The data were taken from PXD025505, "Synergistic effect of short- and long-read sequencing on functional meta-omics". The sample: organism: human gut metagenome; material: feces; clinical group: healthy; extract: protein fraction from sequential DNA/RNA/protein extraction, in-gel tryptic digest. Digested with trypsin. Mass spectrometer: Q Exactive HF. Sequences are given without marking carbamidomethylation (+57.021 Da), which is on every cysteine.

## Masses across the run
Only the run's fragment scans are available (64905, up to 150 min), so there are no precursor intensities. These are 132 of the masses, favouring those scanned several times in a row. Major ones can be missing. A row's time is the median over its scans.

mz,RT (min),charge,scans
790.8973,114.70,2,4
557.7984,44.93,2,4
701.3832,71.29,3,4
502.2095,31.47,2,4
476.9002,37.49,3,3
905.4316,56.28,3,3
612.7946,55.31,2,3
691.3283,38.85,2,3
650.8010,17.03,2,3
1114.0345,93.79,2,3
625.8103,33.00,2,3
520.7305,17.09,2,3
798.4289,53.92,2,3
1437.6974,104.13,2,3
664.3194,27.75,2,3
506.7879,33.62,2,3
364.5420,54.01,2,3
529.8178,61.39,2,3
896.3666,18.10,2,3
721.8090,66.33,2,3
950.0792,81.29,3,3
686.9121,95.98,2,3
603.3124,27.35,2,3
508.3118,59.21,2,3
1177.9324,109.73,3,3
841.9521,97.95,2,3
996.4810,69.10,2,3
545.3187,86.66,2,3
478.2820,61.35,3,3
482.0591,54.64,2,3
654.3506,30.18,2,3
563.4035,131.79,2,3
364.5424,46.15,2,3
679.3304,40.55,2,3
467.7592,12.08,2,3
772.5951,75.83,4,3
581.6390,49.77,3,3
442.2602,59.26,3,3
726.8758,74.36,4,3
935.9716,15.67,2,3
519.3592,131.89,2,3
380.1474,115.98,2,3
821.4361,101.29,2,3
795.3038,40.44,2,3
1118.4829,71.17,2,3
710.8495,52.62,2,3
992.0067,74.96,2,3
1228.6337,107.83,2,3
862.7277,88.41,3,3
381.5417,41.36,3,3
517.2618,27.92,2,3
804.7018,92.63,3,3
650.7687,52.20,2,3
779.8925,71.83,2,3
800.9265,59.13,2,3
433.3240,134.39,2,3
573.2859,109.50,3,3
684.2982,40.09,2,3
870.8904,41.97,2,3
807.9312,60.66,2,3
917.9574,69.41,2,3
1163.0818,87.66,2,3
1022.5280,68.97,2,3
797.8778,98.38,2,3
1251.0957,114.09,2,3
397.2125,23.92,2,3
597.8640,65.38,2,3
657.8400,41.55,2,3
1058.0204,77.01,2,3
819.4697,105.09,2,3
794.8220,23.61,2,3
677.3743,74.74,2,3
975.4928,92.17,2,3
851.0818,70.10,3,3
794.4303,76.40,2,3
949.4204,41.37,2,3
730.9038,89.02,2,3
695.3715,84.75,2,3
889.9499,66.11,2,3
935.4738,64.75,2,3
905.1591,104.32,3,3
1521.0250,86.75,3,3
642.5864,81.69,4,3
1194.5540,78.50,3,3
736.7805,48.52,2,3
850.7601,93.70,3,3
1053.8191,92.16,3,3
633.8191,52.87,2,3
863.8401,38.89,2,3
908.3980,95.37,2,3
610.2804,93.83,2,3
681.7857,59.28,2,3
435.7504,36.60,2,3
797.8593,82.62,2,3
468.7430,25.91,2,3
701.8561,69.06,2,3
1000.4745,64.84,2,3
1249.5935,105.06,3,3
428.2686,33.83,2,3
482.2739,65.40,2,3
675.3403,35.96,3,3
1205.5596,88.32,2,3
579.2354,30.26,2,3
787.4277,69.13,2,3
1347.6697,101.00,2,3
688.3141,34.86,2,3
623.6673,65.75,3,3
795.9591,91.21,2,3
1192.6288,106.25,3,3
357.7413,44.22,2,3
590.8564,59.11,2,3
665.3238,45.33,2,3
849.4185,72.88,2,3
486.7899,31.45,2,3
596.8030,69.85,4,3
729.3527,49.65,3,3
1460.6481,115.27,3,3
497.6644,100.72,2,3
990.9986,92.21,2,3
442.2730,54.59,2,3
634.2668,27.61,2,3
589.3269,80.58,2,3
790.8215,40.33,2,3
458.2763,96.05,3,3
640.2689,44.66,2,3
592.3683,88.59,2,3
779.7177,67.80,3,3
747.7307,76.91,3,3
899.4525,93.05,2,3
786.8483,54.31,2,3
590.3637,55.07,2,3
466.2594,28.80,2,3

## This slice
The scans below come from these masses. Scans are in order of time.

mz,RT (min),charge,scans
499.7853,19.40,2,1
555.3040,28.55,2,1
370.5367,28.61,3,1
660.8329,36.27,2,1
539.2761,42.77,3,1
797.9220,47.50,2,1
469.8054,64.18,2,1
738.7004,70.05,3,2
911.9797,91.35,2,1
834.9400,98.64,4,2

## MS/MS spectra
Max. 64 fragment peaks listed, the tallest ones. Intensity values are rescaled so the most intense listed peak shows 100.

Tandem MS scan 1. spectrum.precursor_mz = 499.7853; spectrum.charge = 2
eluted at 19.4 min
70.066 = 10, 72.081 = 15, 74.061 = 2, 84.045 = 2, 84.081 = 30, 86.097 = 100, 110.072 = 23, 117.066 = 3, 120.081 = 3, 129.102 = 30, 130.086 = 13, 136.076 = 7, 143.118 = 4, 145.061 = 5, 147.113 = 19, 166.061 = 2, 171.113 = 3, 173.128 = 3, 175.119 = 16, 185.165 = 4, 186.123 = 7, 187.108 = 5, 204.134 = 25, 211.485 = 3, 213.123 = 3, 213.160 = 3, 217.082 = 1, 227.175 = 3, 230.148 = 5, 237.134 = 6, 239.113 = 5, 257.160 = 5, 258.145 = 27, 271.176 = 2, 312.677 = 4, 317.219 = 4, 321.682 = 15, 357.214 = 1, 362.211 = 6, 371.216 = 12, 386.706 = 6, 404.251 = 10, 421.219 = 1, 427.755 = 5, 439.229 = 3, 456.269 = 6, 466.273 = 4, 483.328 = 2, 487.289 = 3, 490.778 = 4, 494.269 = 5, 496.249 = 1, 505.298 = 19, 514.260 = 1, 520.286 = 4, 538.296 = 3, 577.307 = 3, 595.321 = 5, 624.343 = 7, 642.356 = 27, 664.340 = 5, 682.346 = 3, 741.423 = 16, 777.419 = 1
Likeliest peptide: SGIVHTSIGK (99%)
Labelled peaks: 86.097 -> imm L/I | 84.081 -> imm K-NH3 | 129.102 -> y1-H2O | 258.145 -> b3 | 642.356 -> y6 | 204.134 -> y2 | 110.072 -> imm H | 505.298 -> y5 | 147.113 -> y1 | 741.423 -> y7 | 72.081 -> imm V | 321.682 -> y6^2 | 130.086 -> y1-NH3 | 371.216 -> y7^2 | 404.251 -> y4 | 624.343 -> y6-H2O | 186.123 -> y2-H2O | 237.134 -> internal-VH | 362.211 -> y7-H2O^2 | 456.269 -> y9^2 | 239.113 -> internal-HT | 664.340 -> b7-H2O | 595.321 -> b6 | 145.061 -> b2 | 427.755 -> y8^2 | 187.108 -> y2-NH3 | 230.148 -> a3 | 494.269 -> b5 | 312.677 -> y6-H2O^2 | 490.778 -> prec-H2O^2 | 317.219 -> y3 | 185.165 -> internal-IV-CO | 143.118 -> internal-GI-CO | 171.113 -> internal-GI | 439.229 -> internal-HTSI | 577.307 -> b6-H2O | 117.066 -> a2 | 213.160 -> internal-IV | 487.289 -> y5-H2O | 682.346 -> b7 | 74.061 -> imm T | 357.214 -> b4 | 777.419 -> b8-H2O

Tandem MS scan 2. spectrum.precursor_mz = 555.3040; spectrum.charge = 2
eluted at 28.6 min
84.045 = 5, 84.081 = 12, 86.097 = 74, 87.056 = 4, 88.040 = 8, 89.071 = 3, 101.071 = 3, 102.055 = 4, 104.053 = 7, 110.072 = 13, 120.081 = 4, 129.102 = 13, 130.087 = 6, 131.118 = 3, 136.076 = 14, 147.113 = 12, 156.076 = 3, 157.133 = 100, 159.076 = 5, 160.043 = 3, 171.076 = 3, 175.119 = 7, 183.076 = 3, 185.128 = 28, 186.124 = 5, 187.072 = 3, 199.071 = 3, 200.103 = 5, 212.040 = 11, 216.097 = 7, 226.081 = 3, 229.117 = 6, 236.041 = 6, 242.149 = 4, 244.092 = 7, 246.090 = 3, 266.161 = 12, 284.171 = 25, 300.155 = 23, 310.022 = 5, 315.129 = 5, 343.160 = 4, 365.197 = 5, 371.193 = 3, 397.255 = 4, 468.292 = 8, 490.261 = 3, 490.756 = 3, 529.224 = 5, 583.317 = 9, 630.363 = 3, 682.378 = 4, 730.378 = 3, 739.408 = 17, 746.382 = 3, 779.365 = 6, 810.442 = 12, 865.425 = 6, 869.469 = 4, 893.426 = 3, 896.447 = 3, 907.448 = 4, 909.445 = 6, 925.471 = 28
Likeliest peptide: AIDAGVDAIHK (99%)
Labelled peaks: 157.133 -> a2 | 86.097 -> imm L/I | 925.471 -> y9 | 185.128 -> b2 | 284.171 -> y2 | 300.155 -> b3 | 739.408 -> y7 | 129.102 -> y1-H2O | 110.072 -> imm H | 84.081 -> imm K-NH3 | 147.113 -> y1 | 266.161 -> y2-H2O | 810.442 -> y8 | 583.317 -> y5 | 468.292 -> y4 | 88.040 -> imm D | 244.092 -> internal-DAG | 229.117 -> internal-ID | 130.087 -> y1-NH3 | 159.076 -> internal-DA-CO | 397.255 -> y3 | 343.160 -> internal-DAGV | 187.072 -> internal-DA | 371.193 -> b4

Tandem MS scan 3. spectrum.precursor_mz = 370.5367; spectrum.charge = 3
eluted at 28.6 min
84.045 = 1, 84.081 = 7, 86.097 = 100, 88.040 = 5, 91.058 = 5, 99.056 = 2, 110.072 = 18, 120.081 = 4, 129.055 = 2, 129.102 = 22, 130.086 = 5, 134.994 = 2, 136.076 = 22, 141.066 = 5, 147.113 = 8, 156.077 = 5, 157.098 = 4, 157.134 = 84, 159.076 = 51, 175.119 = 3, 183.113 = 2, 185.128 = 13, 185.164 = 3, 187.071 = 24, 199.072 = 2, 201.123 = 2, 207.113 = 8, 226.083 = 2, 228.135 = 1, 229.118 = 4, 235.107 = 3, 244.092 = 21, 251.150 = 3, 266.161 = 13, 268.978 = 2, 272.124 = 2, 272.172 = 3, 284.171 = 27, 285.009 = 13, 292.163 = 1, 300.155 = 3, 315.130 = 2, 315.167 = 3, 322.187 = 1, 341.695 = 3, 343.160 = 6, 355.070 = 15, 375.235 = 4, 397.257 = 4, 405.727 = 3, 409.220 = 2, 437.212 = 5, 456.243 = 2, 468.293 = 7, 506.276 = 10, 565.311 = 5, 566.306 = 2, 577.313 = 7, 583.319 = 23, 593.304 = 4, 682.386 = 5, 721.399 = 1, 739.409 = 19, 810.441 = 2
Same neutral mass as scan 2, in a different charge state and at about the same time. Shared peaks include scan 2's b3, y1, y2, y3, y4, y5, y7 and y8.
Likeliest peptide: AIDAGVDAIHK (99%)
Labelled peaks: 86.097 -> imm L/I | 157.134 -> a2 | 159.076 -> internal-DA-CO | 284.171 -> y2 | 187.071 -> internal-DA | 583.319 -> y5 | 129.102 -> y1-H2O | 244.092 -> internal-DAG | 739.409 -> y7 | 110.072 -> imm H | 266.161 -> y2-H2O | 185.128 -> b2 | 147.113 -> y1 | 468.293 -> y4 | 84.081 -> imm K-NH3 | 343.160 -> internal-DAGV | 130.086 -> y1-NH3 | 437.212 -> internal-DAIH | 88.040 -> imm D | 682.386 -> y6 | 565.311 -> y5-H2O | 397.257 -> y3 | 229.118 -> internal-ID | 157.098 -> internal-GV | 405.727 -> y8^2 | 300.155 -> b3 | 251.150 -> internal-IH | 341.695 -> y6^2 | 201.123 -> internal-ID-CO | 272.124 -> internal-GVD | 810.441 -> y8 | 721.399 -> y7-H2O | 292.163 -> y5^2 | 322.187 -> internal-AIH | 228.135 -> internal-AGV

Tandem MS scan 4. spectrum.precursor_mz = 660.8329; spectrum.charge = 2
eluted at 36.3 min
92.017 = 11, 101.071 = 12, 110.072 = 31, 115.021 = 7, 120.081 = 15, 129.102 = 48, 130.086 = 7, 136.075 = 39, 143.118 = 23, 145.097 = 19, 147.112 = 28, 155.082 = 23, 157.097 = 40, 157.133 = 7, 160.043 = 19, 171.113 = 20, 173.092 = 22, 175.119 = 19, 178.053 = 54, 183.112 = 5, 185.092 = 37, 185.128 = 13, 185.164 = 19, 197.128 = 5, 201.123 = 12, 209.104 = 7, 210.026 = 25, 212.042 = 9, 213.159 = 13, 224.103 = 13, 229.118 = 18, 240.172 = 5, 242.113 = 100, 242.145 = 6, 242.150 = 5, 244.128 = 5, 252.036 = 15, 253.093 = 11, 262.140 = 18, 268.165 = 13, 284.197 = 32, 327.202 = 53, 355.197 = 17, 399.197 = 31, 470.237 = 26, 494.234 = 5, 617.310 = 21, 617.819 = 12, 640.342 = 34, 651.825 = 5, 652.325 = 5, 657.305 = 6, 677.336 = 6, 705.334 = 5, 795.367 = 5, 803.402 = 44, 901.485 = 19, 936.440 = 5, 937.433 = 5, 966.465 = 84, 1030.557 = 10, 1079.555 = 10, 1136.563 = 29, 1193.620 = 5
Likeliest peptide: SPGIYYGIAHDK (99%)
Labelled peaks: 242.113 -> b3 | 966.465 -> y8 | 327.202 -> a4 | 129.102 -> y1-H2O | 803.402 -> y7 | 157.097 -> a2 | 136.075 -> imm Y | 185.092 -> b2 | 640.342 -> y6 | 399.197 -> y3 | 110.072 -> imm H | 1136.563 -> y10 | 147.112 -> y1 | 470.237 -> y4 | 143.118 -> internal-GI-CO | 155.082 -> internal-PG | 617.310 -> y11^2 | 171.113 -> internal-GI | 262.140 -> y2 | 355.197 -> b4 | 185.128 -> internal-IA | 224.103 -> b3-H2O | 268.165 -> internal-PGI | 253.093 -> internal-HD | 1079.555 -> y9 | 130.086 -> y1-NH3 | 157.133 -> internal-IA-CO | 209.104 -> internal-AH | 652.325 -> prec-NH3^2 | 244.128 -> y2-H2O | 651.825 -> prec-H2O^2 | 242.150 -> internal-GIA

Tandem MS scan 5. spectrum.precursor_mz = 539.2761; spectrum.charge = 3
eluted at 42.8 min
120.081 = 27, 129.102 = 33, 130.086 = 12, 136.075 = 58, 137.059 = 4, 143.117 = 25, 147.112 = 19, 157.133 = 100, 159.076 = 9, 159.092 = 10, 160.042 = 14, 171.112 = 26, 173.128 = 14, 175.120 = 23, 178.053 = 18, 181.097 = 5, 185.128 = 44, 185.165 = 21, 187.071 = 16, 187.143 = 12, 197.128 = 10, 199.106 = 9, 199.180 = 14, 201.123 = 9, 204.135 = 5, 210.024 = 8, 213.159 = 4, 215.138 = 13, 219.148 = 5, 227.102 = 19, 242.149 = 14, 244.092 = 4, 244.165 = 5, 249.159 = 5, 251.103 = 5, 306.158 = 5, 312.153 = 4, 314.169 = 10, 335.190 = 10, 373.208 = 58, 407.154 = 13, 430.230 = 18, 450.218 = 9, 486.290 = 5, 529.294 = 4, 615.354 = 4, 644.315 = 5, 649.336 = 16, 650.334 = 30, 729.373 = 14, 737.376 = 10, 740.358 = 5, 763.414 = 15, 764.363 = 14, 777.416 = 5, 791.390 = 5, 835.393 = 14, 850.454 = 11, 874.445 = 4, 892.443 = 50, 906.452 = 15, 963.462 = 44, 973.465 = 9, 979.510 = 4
Likeliest peptide: unassigned

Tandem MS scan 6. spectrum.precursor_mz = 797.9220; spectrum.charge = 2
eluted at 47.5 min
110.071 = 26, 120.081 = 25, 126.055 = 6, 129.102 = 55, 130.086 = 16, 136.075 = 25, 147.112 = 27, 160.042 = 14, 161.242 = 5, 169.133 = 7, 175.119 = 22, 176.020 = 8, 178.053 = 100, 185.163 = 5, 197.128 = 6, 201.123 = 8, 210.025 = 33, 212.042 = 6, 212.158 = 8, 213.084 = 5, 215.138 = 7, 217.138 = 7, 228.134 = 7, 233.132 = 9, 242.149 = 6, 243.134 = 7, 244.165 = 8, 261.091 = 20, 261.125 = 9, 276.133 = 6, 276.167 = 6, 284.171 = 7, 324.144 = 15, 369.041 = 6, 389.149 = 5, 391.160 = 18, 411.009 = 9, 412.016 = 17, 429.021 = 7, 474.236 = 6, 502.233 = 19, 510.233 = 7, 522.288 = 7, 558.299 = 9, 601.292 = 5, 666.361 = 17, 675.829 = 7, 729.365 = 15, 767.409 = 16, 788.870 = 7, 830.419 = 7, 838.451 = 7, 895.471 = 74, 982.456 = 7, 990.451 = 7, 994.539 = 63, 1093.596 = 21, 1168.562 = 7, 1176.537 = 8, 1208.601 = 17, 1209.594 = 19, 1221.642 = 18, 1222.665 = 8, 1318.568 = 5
Likeliest peptide: MEIGAVVGATPASHVR (99%)
Labelled peaks: 895.471 -> y9 | 994.539 -> y10 | 110.071 -> imm H | 175.119 -> y1 | 1093.596 -> y11 | 261.091 -> b2 | 502.233 -> b5 | 666.361 -> y6 | 767.409 -> y7 | 228.134 -> internal-GAV | 838.451 -> y8 | 242.149 -> internal-IGA | 474.236 -> a5 | 601.292 -> b6

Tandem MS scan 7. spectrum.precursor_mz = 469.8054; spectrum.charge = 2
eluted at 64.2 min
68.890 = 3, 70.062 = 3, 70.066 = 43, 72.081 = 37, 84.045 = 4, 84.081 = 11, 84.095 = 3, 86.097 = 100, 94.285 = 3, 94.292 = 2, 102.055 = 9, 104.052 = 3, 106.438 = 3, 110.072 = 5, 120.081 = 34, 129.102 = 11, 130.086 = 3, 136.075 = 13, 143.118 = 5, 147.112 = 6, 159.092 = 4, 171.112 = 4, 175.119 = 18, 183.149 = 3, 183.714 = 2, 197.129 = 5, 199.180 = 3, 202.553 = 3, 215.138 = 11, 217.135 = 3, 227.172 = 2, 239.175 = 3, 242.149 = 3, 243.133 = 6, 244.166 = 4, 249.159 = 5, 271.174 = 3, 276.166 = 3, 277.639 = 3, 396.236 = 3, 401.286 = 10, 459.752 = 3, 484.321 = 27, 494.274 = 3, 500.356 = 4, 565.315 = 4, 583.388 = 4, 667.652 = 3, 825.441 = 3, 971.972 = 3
Likeliest peptide: ELLVPVIR (30%)
Labelled peaks: 86.097 -> imm L/I | 70.066 -> imm P | 72.081 -> imm V | 484.321 -> y4 | 175.119 -> y1 | 215.138 -> a2 | 102.055 -> a1 | 243.133 -> b2 | 197.129 -> internal-VP | 583.388 -> y5 | 84.045 -> imm E-H2O | 271.174 -> y2-NH3

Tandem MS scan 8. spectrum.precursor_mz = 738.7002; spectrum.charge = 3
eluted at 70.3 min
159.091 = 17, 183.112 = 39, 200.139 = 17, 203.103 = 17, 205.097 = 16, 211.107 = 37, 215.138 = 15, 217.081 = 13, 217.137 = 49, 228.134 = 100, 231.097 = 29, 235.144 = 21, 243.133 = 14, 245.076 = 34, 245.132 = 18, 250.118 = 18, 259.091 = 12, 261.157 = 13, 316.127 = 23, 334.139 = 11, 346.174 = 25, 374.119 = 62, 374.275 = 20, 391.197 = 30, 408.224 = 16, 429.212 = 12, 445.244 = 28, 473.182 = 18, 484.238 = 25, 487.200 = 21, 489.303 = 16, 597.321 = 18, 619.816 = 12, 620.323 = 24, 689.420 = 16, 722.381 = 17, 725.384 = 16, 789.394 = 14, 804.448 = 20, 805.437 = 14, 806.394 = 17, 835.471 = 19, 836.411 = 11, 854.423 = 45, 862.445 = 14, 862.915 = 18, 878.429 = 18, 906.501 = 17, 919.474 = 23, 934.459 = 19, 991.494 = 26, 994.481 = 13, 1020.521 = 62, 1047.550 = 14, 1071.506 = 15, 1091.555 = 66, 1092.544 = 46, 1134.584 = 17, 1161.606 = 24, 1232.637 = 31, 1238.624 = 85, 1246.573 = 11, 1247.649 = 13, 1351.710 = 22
Likeliest peptide: LNYVDEEIFATDDTVDKVK (99%)
Labelled peaks: 228.134 -> b2 | 1238.624 -> y11 | 1091.555 -> y10 | 374.119 -> internal-DEE | 1020.521 -> y9 | 211.107 -> b2-NH3 | 391.197 -> b3 | 919.474 -> y8 | 1351.710 -> y12 | 487.200 -> internal-DEEI | 804.448 -> y7 | 374.275 -> y3 | 862.915 -> y15^2 | 200.139 -> a2 | 489.303 -> y4 | 689.420 -> y6 | 619.816 -> y11^2

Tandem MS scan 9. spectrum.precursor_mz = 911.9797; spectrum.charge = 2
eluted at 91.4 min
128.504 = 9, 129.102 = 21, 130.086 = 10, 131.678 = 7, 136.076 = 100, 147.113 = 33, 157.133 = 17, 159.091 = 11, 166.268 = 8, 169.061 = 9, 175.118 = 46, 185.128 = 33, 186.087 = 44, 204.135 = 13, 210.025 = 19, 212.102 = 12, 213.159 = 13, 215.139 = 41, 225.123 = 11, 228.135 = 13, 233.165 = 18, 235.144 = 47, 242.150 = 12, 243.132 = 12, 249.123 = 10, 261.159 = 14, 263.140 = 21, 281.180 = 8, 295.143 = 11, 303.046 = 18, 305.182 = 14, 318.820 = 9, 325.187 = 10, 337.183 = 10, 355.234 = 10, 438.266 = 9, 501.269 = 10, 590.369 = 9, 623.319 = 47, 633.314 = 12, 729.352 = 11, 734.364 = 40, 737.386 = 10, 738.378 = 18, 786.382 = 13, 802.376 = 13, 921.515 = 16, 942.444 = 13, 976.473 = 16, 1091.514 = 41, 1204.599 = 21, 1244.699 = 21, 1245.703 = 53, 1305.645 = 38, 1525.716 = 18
Likeliest peptide: IAIGYTLDEITNDVTGK (99%)
Labelled peaks: 136.076 -> imm Y | 1091.514 -> y10 | 734.364 -> y7 | 1305.645 -> y12 | 185.128 -> b2 | 147.113 -> y1 | 129.102 -> y1-H2O | 1204.599 -> y11 | 1525.716 -> y14 | 157.133 -> a2 | 976.473 -> y9 | 305.182 -> y3 | 204.135 -> y2 | 633.314 -> y6 | 242.150 -> internal-AIG | 130.086 -> y1-NH3 | 355.234 -> b4 | 501.269 -> y5-H2O

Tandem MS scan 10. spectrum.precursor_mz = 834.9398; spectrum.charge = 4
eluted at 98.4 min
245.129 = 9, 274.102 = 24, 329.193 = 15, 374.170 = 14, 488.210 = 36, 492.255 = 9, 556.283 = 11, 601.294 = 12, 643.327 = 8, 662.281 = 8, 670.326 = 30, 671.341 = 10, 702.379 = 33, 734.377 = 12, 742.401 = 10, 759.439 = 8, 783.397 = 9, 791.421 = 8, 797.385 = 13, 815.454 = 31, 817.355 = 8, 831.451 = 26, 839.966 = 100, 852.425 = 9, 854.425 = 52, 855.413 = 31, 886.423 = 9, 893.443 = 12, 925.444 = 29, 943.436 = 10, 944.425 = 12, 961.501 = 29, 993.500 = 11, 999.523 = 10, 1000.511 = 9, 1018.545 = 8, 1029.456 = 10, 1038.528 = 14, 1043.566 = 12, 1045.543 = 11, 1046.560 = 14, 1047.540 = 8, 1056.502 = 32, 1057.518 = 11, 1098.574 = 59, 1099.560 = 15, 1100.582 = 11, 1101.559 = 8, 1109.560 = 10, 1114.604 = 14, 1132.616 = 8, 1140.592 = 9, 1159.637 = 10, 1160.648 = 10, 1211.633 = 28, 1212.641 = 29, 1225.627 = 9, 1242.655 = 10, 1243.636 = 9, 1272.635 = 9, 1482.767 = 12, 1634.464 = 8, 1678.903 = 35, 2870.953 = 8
Likeliest peptide: SADIKPGNCLPFEN(+0.98)IPVGTIIHNIELYPGR selected as M+1 (45%); else SADIKPGNCLPFENIPVGTIIHNIELYPGR selected as M+2 (45%)
The extra dalton could be deamidation or an isotope peak.
Labelled peaks, taking the likeliest candidate: 839.966 -> y15^2 | 1098.574 -> y9 | 1678.903 -> y15 | 1056.502 -> b10 | 961.501 -> y8 | 1212.641 -> y10 13C | 1211.633 -> y10 | 831.451 -> y15-NH3^2 | 274.102 -> b3 | 329.193 -> y3 | 374.170 -> internal-PFE | 734.377 -> y6 | 943.436 -> b9 | 1140.592 -> y20^2 | 492.255 -> y4 | 783.397 -> b8 | 1018.545 -> y18^2

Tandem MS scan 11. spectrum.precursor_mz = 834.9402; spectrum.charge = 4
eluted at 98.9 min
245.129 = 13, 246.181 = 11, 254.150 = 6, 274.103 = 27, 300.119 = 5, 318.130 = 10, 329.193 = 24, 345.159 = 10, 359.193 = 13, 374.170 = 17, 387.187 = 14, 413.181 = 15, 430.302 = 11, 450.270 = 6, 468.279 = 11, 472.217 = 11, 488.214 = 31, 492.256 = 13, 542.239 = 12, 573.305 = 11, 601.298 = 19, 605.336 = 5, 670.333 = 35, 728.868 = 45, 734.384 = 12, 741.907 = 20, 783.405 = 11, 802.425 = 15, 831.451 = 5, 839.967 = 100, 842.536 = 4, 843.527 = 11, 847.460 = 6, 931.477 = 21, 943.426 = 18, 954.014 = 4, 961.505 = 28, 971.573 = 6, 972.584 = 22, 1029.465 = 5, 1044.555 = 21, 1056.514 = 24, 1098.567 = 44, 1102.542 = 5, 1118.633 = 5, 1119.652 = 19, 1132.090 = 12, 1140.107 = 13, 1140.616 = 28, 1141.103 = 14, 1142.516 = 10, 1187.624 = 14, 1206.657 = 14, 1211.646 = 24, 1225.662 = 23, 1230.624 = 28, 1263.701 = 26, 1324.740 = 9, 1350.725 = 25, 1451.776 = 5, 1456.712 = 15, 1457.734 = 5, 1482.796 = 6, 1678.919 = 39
Likeliest peptide: SADIKPGNCLPFENIPVGTIIHNIELYPGR selected as M+2 (95%)
Labelled peaks: 839.967 -> y15^2 | 1098.567 -> y9 | 1678.919 -> y15 | 488.214 -> internal-PFEN | 1140.616 -> y20^2 13C | 961.505 -> y8 | 274.103 -> b3 | 1056.514 -> b10 | 329.193 -> y3 | 1211.646 -> y10 | 741.907 -> y13^2 | 601.298 -> internal-PFENI | 943.426 -> b9 | 374.170 -> internal-PFE | 1187.624 -> b22^2 | 387.187 -> b4 | 245.129 -> internal-PF | 492.256 -> y4 | 359.193 -> a4 | 1140.107 -> y20^2 | 734.384 -> y6 | 542.239 -> internal-PGNCL | 783.405 -> b8 | 468.279 -> internal-PVGTI | 472.217 -> b9^2 | 1324.740 -> y11 | 847.460 -> y7 | 254.150 -> internal-PVG | 1482.796 -> y13 | 831.451 -> y15-NH3^2 | 605.336 -> y5

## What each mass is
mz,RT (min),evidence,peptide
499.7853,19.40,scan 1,SGIVHTSIGK
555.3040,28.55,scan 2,AIDAGVDAIHK
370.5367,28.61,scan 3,AIDAGVDAIHK
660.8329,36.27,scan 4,SPGIYYGIAHDK
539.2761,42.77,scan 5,no label
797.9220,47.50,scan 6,MEIGAVVGATPASHVR
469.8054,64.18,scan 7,ELLVPVIR (only a guess)
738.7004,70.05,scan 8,LNYVDEEIFATDDTVDKVK
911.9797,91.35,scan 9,IAIGYTLDEITNDVTGK
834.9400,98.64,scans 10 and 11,SADIKPGNCLPFENIPVGTIIHNIELYPGR selected as M+2